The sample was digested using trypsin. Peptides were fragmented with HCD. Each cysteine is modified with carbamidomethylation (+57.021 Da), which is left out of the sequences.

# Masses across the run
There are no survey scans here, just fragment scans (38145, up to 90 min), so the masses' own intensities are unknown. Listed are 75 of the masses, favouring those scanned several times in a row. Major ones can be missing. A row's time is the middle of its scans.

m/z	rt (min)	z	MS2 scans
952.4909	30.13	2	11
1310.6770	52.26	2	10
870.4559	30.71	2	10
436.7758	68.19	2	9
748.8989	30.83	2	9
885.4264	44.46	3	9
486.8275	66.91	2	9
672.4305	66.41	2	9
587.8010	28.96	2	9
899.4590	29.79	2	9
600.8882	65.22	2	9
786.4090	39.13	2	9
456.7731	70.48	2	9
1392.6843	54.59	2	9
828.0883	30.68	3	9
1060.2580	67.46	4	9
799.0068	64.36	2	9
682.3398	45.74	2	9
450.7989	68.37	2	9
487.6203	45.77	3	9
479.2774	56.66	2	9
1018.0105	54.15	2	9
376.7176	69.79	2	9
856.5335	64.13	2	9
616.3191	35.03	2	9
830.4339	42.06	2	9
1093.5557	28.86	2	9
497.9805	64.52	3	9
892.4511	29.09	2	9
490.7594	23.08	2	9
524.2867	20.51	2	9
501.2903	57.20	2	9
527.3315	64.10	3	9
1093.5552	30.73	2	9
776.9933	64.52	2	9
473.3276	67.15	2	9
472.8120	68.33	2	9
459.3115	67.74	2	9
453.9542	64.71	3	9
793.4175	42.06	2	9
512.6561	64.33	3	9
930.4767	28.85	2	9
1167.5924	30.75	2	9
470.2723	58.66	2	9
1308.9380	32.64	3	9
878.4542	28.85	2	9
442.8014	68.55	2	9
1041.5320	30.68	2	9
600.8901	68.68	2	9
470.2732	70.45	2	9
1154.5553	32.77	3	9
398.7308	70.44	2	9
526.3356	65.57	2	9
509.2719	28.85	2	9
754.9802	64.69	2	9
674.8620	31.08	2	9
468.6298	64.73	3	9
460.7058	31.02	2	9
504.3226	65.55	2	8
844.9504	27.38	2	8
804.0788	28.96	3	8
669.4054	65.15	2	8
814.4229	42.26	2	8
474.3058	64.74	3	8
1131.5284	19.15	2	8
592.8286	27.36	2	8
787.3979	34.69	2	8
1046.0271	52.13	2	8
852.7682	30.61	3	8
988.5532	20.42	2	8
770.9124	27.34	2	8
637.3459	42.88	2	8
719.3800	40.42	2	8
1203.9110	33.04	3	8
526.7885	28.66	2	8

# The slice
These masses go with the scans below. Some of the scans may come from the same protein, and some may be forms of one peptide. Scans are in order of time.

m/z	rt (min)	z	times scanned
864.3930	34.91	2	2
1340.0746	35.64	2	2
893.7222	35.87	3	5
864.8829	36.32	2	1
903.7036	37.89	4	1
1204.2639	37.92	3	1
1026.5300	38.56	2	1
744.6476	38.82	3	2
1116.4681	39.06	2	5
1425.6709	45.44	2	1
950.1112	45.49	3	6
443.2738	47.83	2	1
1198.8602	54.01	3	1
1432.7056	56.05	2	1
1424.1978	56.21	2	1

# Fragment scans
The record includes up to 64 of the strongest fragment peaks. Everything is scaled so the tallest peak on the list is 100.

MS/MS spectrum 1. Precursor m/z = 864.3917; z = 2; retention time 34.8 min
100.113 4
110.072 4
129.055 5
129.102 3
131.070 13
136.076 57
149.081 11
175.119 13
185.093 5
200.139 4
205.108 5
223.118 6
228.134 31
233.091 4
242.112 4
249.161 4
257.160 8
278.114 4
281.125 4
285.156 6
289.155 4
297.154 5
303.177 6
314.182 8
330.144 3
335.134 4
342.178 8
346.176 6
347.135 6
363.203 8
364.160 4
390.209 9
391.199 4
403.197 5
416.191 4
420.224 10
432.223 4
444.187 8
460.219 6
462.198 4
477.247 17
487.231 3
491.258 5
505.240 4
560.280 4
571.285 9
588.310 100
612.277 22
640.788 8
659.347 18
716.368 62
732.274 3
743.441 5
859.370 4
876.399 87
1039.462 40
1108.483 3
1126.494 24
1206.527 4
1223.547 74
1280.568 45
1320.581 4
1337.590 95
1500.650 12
Hits: {"GGLYGGPSYCGAPTSQR": "near certain"}
Annotation: 136.08 Y immonium | 175.12 y1 | 185.09 int PS | 200.14 a3 | 228.13 b3 | 242.11 int GPS | 278.11 int YGG | 303.18 y2 | 363.20 a4 | 390.21 y3 | 391.20 b4 | 477.25 a6 | 487.23 b6-H2O | 491.26 y4 | 505.24 b6 | 571.29 y5-NH3 | 588.31 y5 | 612.28 y11 2+ | 640.79 y12 2+ | 659.35 y6 | 716.37 y7 | 859.37 y8-NH3 | 876.40 y8 | 1039.46 y9 | 1108.48 y10-H2O | 1126.49 y10 | 1206.53 y11-NH3 | 1223.55 y11 | 1280.57 y12 | 1337.59 y13 | 1500.65 y14

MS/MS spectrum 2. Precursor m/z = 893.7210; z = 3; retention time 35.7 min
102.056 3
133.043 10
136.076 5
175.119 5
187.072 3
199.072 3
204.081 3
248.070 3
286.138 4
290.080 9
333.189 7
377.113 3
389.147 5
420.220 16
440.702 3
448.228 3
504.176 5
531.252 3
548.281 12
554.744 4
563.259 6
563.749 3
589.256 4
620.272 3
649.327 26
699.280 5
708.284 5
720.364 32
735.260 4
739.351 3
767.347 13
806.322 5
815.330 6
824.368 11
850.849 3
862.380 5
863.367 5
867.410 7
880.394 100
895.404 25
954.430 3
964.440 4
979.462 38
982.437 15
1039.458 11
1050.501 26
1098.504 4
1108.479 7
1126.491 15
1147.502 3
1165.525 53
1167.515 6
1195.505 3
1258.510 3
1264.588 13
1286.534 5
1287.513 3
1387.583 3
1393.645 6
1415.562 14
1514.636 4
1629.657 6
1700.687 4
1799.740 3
Hits: {"AGYRDGFGASGSCEVDAVCATQSGTR": "near certain"}
Annotation: 102.06 E immonium | 133.04 C(cam) immonium | 136.08 Y immonium | 175.12 y1 | 187.07 int DA | 248.07 int SC | 286.14 int VDA | 290.08 int CE | 333.19 y3 | 377.11 int SCE | 389.15 int CEV | 420.22 y4 | 440.70 y8 2+ | 448.23 b4 | 504.18 int CEVD | 531.25 y5-NH3 | 548.28 y5 | 554.74 b12-H2O 2+ | 563.26 b5 | 563.75 b12 2+ | 620.27 b6 | 649.33 y6 | 699.28 b14-H2O 2+ | 708.28 b14 2+ | 720.36 y7 | 739.35 a7 | 767.35 b7 | 806.32 b16-H2O 2+ | 815.33 b16 2+ | 824.37 b8 | 850.85 b17 2+ | 862.38 y8-H2O | 863.37 y8-NH3 | 867.41 a9 | 880.39 y8 | 895.40 b9 | 979.46 y9 | 982.44 b10 | 1039.46 b11 | 1050.50 y10 | 1108.48 b12-H2O | 1126.49 b12 | 1165.53 y11 | 1264.59 y12 | 1286.53 b13 | 1393.65 y13 | 1415.56 b14 | 1514.64 b15 | 1629.66 b16 | 1700.69 b17

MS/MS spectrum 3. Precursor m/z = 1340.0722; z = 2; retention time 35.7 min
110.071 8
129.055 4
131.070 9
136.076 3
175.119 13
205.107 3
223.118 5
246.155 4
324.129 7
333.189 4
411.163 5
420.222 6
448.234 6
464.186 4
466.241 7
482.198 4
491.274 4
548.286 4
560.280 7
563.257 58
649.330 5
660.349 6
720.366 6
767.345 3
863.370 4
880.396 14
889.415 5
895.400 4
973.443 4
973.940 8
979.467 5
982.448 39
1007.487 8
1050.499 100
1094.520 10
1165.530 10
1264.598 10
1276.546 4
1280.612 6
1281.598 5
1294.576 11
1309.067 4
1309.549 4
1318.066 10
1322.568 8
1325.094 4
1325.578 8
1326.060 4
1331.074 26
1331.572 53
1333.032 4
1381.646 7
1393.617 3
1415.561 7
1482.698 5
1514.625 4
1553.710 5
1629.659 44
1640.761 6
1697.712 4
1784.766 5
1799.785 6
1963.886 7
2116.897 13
The same neutral mass as scan 2, in a different charge state and at about the same time. Shared peaks include that scan's y6, y7, y8, y9, y10, y11, y12 and y13.
Hits: {"AGYRDGFGASGSCEVDAVCATQSGTR": "very likely"}
Annotation: 136.08 Y immonium | 175.12 y1 | 333.19 y3 | 420.22 y4 | 448.23 b4 | 548.29 y5 | 563.26 b5 | 649.33 y6 | 720.37 y7 | 767.35 b7 | 863.37 y8-NH3 | 880.40 y8 | 895.40 b9 | 979.47 y9 | 982.45 b10 | 1050.50 y10 | 1165.53 y11 | 1264.60 y12 | 1331.07 parent-H2O 2+ | 1331.57 parent-NH3 2+ | 1393.62 y13 | 1415.56 b14 | 1514.63 b15 | 1629.66 b16 | 1697.71 y16 | 1784.77 y17 | 1799.79 b18 | 2116.90 y21

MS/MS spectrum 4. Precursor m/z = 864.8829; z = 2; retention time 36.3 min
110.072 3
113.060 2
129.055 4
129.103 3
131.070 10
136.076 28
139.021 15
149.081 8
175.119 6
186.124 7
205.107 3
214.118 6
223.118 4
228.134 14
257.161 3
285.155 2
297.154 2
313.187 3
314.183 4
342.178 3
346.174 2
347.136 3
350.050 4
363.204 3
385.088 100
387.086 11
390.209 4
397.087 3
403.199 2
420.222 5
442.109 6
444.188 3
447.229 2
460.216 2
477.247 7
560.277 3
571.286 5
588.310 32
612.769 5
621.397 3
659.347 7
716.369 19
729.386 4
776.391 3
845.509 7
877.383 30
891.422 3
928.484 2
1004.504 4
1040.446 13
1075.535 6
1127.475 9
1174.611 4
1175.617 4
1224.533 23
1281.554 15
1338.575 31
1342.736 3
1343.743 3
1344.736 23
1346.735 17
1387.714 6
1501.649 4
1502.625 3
Hits: no peptide assigned

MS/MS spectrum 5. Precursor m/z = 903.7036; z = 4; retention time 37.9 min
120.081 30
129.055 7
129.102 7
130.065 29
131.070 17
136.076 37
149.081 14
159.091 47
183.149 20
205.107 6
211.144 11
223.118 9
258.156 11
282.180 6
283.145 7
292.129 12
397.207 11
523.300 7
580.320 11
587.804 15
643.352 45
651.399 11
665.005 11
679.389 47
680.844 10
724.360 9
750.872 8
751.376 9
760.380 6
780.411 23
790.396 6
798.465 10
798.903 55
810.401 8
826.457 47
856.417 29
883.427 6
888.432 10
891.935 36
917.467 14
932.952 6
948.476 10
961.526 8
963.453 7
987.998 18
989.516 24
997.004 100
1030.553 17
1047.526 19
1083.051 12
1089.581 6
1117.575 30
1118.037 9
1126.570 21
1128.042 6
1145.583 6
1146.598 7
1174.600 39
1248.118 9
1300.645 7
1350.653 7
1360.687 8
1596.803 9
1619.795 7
Hits: {"RTPPAGVFYQGWSATPIAN[Deamidated]GSLGHDIHHPRGDAK": "near certain"}
Annotation: 120.08 F immonium | 129.10 y1-H2O | 136.08 Y immonium | 159.09 W immonium | 183.15 int PI-CO | 211.14 int PI | 258.16 b2 | 282.18 int PIA | 292.13 int YQ | 397.21 int PIAN[Deamidated] | 523.30 b5 | 580.32 b6 | 587.80 b11 2+ | 643.35 y6 | 665.01 y19 3+ | 679.39 b7 | 680.84 b12 2+ | 724.36 b13 2+ | 750.87 b14-H2O 2+ | 751.38 y22 3+ | 780.41 y7 | 790.40 y15-NH3 2+ | 798.47 a8 | 798.90 y15 2+ | 810.40 b15 2+ | 826.46 b8 | 856.42 y16 2+ | 883.43 y17-NH3 2+ | 891.94 y17 2+ | 917.47 y8 | 948.48 y18 2+ | 961.53 a9 | 988.00 y19-H2O 2+ | 989.52 b9 | 997.00 y19 2+ | 1030.55 y9 | 1047.53 y20 2+ | 1083.05 y21 2+ | 1089.58 a10 | 1117.58 b10 | 1126.57 y22 2+ | 1145.58 y10 | 1174.60 b11 | 1248.12 y24 2+ | 1360.69 b12 | 1596.80 y15 | 1619.80 b15

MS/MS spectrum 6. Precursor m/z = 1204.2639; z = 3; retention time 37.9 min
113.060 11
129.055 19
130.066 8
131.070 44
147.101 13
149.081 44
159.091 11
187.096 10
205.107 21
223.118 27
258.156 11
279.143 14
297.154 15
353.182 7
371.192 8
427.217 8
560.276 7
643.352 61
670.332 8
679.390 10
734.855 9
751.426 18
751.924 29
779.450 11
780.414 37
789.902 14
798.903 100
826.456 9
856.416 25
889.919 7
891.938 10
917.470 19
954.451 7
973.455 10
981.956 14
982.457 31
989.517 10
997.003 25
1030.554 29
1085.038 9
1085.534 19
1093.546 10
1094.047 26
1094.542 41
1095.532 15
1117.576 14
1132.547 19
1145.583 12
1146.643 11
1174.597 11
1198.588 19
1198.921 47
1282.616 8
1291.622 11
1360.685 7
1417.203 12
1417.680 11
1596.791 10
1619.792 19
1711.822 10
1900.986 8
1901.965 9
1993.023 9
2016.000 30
Compared with scan 5, this peptide measures about 1.02 Da lighter. Shared peaks include that scan's b15, y6, y7, y8, y9, y10, y15 and y15 2+.
Hits: {"RTPPAGVFYQGWSATPIANGSLGHDIHHPRGDAK": "very likely"}
Annotation: 159.09 W immonium | 258.16 b2 | 643.35 y6 | 670.33 y12 2+ | 679.39 b7 | 780.41 y7 | 789.90 y15-H2O 2+ | 798.90 y15 2+ | 826.46 b8 | 917.47 y8 | 989.52 b9 | 1030.55 y9 | 1117.58 b10 | 1145.58 y10 | 1174.60 b11 | 1198.59 parent-NH3 3+ | 1198.92 parent-NH3 3+ isotope | 1360.69 b12 | 1596.79 y15 | 1619.79 b15 | 1900.99 b18

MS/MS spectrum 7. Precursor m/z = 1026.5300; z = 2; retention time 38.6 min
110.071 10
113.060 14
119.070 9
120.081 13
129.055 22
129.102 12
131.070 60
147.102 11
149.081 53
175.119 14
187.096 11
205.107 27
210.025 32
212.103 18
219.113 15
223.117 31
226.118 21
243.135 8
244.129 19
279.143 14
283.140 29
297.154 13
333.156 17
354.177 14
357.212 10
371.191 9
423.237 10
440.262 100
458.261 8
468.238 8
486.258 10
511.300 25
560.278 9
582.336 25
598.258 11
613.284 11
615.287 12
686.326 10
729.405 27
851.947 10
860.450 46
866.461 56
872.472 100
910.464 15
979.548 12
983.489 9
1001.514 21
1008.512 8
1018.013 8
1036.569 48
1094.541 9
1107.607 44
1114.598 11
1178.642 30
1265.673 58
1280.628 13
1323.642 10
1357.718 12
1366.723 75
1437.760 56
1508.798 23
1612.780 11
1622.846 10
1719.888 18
Hits: {"FANPNAATSAAGIHFAAPPAR": "very likely"}
Annotation: 110.07 H immonium | 120.08 F immonium | 175.12 y1 | 212.10 int NP | 219.11 b2 | 226.12 int AAT-H2O | 244.13 int AAT | 283.14 int ANP | 333.16 b3 | 354.18 int PNAA | 423.24 y4-NH3 | 440.26 y4 | 511.30 y5 | 582.34 y6 | 598.26 b6-NH3 | 615.29 b6 | 686.33 b7 | 729.41 y7 | 860.45 y18 2+ | 866.46 y8 | 979.55 y9 | 1018.01 parent-NH3 2+ | 1036.57 y10 | 1107.61 y11 | 1178.64 y12 | 1265.67 y13 | 1323.64 b14 | 1366.72 y14 | 1437.76 y15 | 1508.80 y16 | 1612.78 b17 | 1622.85 y17 | 1719.89 y18

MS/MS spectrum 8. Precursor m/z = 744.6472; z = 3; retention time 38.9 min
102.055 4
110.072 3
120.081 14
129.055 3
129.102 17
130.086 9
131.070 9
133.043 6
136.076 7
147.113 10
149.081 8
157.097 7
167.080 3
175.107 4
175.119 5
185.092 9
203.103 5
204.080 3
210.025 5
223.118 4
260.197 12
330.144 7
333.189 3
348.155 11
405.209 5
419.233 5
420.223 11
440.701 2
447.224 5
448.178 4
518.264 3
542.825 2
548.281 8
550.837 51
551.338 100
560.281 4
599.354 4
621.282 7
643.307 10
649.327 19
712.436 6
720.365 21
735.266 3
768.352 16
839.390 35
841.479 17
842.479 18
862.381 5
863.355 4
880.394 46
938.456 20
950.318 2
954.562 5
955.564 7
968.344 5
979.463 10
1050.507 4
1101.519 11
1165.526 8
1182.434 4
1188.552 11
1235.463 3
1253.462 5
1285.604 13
Compared with scan 3, this peptide measures about 447.21 Da lighter. The peaks in common include scan 3's y4, y5, y6, y7, y8, y9, y10 and y11. Moved by the same mass: scan 3's b9 to 448.18 (b5 here), b14 to 968.34 (b10 here), b16 to 1182.43 (b12 here).
Hits: {"DGFGASGSCEVDAVCATQSGTR": "near certain"}
Annotation: 102.06 E immonium | 120.08 F immonium | 133.04 C(cam) immonium | 175.12 y1 | 333.19 y3 | 420.22 y4 | 440.70 y8 2+ | 448.18 b5 | 548.28 y5 | 649.33 y6 | 720.37 y7 | 862.38 y8-H2O | 880.39 y8 | 968.34 b10 | 979.46 y9 | 1050.51 y10 | 1165.53 y11 | 1182.43 b12 | 1235.46 b13-H2O | 1253.46 b13

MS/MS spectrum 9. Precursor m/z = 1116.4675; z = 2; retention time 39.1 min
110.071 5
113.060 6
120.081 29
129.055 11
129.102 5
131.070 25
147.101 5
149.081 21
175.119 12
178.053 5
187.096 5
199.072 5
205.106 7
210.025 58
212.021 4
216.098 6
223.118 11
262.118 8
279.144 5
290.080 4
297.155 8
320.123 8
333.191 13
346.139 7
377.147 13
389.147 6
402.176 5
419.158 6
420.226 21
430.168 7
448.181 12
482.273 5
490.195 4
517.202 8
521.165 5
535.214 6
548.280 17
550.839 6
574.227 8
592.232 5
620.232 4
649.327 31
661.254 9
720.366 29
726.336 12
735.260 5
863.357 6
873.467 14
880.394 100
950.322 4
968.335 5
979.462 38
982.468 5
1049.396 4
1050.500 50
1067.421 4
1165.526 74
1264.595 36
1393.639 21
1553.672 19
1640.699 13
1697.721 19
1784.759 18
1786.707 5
Same neutral mass as scan 8, at another charge and at about the same time. Shared peaks include that scan's y4, y5, y6, y7, y8, y9, y10 and y11.
Hits: {"DGFGASGSCEVDAVCATQSGTR": "near certain"}
Annotation: 120.08 F immonium | 175.12 y1 | 216.10 int QS | 262.12 int GFG | 290.08 int CE | 320.12 b3 | 333.19 y3 | 377.15 b4 | 389.15 int CEV | 420.23 y4 | 430.17 b5-H2O | 448.18 b5 | 517.20 b6-H2O | 535.21 b6 | 548.28 y5 | 574.23 b7-H2O | 592.23 b7 | 649.33 y6 | 661.25 b8-H2O | 720.37 y7 | 863.36 y8-NH3 | 880.39 y8 | 950.32 b10-H2O | 968.34 b10 | 979.46 y9 | 1049.40 b11-H2O | 1050.50 y10 | 1067.42 b11 | 1165.53 y11 | 1264.60 y12 | 1393.64 y13 | 1553.67 y14 | 1640.70 y15 | 1697.72 y16 | 1784.76 y17

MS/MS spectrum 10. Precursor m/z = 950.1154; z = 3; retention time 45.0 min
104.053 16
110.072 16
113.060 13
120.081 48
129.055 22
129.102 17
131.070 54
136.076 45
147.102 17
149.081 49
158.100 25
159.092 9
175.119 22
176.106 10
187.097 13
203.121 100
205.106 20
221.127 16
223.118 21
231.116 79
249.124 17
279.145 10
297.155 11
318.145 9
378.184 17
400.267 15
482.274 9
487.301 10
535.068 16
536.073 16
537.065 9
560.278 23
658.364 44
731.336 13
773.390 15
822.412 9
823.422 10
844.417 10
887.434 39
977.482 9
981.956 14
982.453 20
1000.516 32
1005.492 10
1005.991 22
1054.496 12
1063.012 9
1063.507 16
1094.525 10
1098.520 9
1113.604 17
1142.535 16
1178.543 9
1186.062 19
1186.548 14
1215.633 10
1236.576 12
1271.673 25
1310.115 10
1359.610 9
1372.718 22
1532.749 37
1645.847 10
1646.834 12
Hits: {"MVFTSSADGGSYICTGTLLNN[Deamidated]GNSPKR": "near certain"}
Annotation: 104.05 M immonium | 120.08 F immonium | 136.08 Y immonium | 175.12 y1 | 203.12 a2 | 221.13 int FT-CO | 231.12 b2 | 249.12 int FT | 378.18 b3 | 400.27 y3 | 487.30 y4 | 658.36 y6 | 773.39 y7 | 823.42 y15 2+ | 887.43 y8 | 1000.52 y9 | 1005.49 y19 2+ | 1005.99 y19 2+ isotope | 1054.50 y20-NH3 2+ | 1063.01 y20 2+ | 1063.51 y20 2+ isotope | 1098.52 y21 2+ | 1113.60 y10 | 1271.67 y12 | 1372.72 y13 | 1532.75 y14 | 1645.85 y15

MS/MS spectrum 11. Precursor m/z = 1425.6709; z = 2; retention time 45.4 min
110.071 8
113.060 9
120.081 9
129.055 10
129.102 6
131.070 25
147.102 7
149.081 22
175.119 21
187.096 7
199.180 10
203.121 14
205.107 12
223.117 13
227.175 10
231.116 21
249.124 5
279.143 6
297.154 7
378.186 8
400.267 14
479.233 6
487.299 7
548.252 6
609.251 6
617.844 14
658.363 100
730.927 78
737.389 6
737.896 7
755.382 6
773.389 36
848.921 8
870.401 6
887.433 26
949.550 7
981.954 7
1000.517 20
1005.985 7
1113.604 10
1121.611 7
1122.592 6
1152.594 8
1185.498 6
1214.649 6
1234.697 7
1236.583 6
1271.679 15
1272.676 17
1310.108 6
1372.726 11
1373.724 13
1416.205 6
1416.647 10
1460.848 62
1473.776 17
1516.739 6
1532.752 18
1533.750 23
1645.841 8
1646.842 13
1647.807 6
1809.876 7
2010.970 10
Hits: {"MVFTSSADGGSYICTGTLLNN[Deamidated]GNSPKR as its M+2 isotope": "very likely"}
Annotation: 120.08 F immonium | 175.12 y1 | 199.18 int LL-CO | 203.12 a2 | 227.18 int LL | 231.12 b2 | 249.12 int FT | 378.19 b3 | 400.27 y3 | 479.23 b4 | 487.30 y4 | 548.25 b5-H2O | 658.36 y6 | 755.38 y7-H2O | 773.39 y7 | 870.40 y8-NH3 | 887.43 y8 | 1000.52 y9 | 1113.60 y10 | 1185.50 b12-H2O | 1214.65 y11 | 1271.68 y12 | 1272.68 y12 isotope | 1372.73 y13 | 1373.72 y13 isotope | 1532.75 y14 | 1533.75 y14 isotope | 1645.84 y15 | 1646.84 y15 isotope

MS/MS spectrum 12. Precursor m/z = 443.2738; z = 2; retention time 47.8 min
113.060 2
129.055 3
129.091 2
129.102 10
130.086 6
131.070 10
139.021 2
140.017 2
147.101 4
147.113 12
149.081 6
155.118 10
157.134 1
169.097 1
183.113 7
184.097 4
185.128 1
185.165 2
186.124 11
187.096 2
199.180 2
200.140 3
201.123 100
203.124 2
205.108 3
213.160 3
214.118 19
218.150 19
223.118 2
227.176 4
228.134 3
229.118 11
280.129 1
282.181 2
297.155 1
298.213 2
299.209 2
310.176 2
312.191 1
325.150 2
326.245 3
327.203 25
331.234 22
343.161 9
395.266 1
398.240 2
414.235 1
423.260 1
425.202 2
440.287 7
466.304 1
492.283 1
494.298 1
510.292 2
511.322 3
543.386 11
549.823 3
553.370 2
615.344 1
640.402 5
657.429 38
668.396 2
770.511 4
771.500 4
Hits: {"LNVLDLAK": "near certain"}
Annotation: 129.10 y1-H2O | 130.09 y1-NH3 | 147.11 y1 | 157.13 int LA-CO | 185.13 int LA | 185.17 int VL-CO | 186.12 int NV-CO | 200.14 a2 | 201.12 y2-NH3 | 213.16 int VL | 214.12 int NV | 218.15 y2 | 228.13 b2 | 229.12 int LD | 299.21 a3 | 310.18 b3-NH3 | 327.20 b3 | 331.23 y3 | 423.26 b4-NH3 | 440.29 b4 | 640.40 y6-H2O | 668.40 b6

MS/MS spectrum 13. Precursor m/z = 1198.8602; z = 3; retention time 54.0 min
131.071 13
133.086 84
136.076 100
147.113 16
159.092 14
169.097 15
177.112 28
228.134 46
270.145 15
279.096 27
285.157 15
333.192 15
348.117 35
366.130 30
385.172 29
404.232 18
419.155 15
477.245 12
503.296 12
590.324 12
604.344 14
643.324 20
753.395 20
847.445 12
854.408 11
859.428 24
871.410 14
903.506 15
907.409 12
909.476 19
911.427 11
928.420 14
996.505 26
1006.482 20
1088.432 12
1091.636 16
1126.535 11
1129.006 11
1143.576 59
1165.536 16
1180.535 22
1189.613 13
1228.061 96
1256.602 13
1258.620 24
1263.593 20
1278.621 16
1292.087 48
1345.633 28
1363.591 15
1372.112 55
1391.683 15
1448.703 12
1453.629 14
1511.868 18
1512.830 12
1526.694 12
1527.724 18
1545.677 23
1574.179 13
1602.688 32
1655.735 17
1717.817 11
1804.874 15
Relative to scan 1, the neutral mass is about 1866.79 Da heavier. Recurring here: scan 1's b3. Moved by the same mass, divided by the ion's charge: that scan's y11 2+ to 1545.68 (y27 2+ here), y12 2+ to 1574.18 (y28 2+ here).
Hits: {"GGLYGGPSYCGAPTSQRN[Deamidated]DYFSDFSGVYSQISR": "very likely", "GGLYGGPSYCGAPTSQ[Deamidated]RNDYFSDFSGVYSQISR": "long shot"}
The doubt is over which residue is modified.
Annotation (first sequence): 136.08 Y immonium | 169.10 int AP | 228.13 b3 | 270.15 int APT | 279.10 int DY | 503.30 y4 | 590.32 y5 | 753.40 y6 | 909.48 y8 | 996.51 y9 | 1126.54 y10-NH3 | 1129.01 y19 2+ | 1143.58 y10 | 1228.06 y21 2+ | 1258.62 y11 | 1263.59 y22 2+ | 1292.09 y23 2+ | 1345.63 y12 | 1363.59 y24-NH3 2+ | 1372.11 y24 2+ | 1453.63 y25 2+ | 1545.68 y27 2+ | 1574.18 y28 2+ | 1602.69 y29 2+

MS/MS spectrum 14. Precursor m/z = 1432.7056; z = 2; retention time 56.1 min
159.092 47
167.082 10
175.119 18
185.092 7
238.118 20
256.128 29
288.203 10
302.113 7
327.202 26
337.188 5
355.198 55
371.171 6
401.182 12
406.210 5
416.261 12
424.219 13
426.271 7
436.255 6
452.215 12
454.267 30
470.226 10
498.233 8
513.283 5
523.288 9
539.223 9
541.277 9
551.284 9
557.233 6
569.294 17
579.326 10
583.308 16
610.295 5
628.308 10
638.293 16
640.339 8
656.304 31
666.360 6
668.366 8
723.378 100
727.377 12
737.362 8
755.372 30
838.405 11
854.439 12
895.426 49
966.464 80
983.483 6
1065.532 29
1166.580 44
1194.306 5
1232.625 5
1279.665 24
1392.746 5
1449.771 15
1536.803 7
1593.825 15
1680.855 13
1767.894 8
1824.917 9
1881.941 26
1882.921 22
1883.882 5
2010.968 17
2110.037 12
Hits: {"VDWPSAVVEGGSSGSGLLTVAGDGSYQLR": "near certain"}
Annotation: 159.09 W immonium | 167.08 int PS-H2O | 175.12 y1 | 185.09 int PS | 238.12 int PSA-H2O | 256.13 int PSA | 288.20 y2 | 302.11 int DW | 355.20 int PSAV | 371.17 int WPS | 401.18 b3 | 416.26 y3 | 454.27 int PSAVV | 498.23 b4 | 579.33 y4 | 583.31 int PSAVVE | 628.31 a6 | 638.29 b6-H2O | 656.30 b6 | 666.36 y5 | 723.38 y6 | 727.38 a7 | 737.36 b7-H2O | 755.37 b7 | 838.41 y7 | 854.44 b8 | 895.43 y8 | 966.46 y9 | 983.48 b9 | 1065.53 y10 | 1166.58 y11 | 1232.63 y26 2+ | 1279.67 y12 | 1392.75 y13 | 1449.77 y14 | 1536.80 y15 | 1593.83 y16 | 1680.86 y17 | 1767.89 y18 | 1824.92 y19 | 1881.94 y20 | 2010.97 y21 | 2110.04 y22

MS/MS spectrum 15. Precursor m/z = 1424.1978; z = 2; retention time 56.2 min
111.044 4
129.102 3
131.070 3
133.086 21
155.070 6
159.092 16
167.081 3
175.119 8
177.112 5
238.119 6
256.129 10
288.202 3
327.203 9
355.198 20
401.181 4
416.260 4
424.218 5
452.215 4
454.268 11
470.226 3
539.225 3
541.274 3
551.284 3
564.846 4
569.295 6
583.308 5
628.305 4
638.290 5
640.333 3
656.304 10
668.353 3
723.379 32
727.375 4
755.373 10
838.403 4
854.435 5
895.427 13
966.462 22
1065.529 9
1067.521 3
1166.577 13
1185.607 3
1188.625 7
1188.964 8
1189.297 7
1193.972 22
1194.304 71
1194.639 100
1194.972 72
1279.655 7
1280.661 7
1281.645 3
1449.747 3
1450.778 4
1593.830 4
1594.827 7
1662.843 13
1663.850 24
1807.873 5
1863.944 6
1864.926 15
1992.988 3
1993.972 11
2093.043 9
Hits: no reliable match

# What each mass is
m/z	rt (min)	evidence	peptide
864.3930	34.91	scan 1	GGLYGGPSYCGAPTSQR
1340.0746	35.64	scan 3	AGYRDGFGASGSCEVDAVCATQSGTR
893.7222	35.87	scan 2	AGYRDGFGASGSCEVDAVCATQSGTR
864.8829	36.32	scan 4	no label
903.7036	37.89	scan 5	RTPPAGVFYQGWSATPIAN[Deamidated]GSLGHDIHHPRGDAK
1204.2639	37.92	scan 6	RTPPAGVFYQGWSATPIANGSLGHDIHHPRGDAK
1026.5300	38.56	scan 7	FANPNAATSAAGIHFAAPPAR
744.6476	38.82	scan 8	DGFGASGSCEVDAVCATQSGTR
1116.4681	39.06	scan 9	DGFGASGSCEVDAVCATQSGTR
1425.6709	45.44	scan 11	MVFTSSADGGSYICTGTLLNN[Deamidated]GNSPKR as its M+2 isotope
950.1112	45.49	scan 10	MVFTSSADGGSYICTGTLLNN[Deamidated]GNSPKR
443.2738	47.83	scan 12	LNVLDLAK
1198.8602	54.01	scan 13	GGLYGGPSYCGAPTSQRN[Deamidated]DYFSDFSGVYSQISR (site uncertain)
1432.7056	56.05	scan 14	VDWPSAVVEGGSSGSGLLTVAGDGSYQLR
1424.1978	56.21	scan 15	no label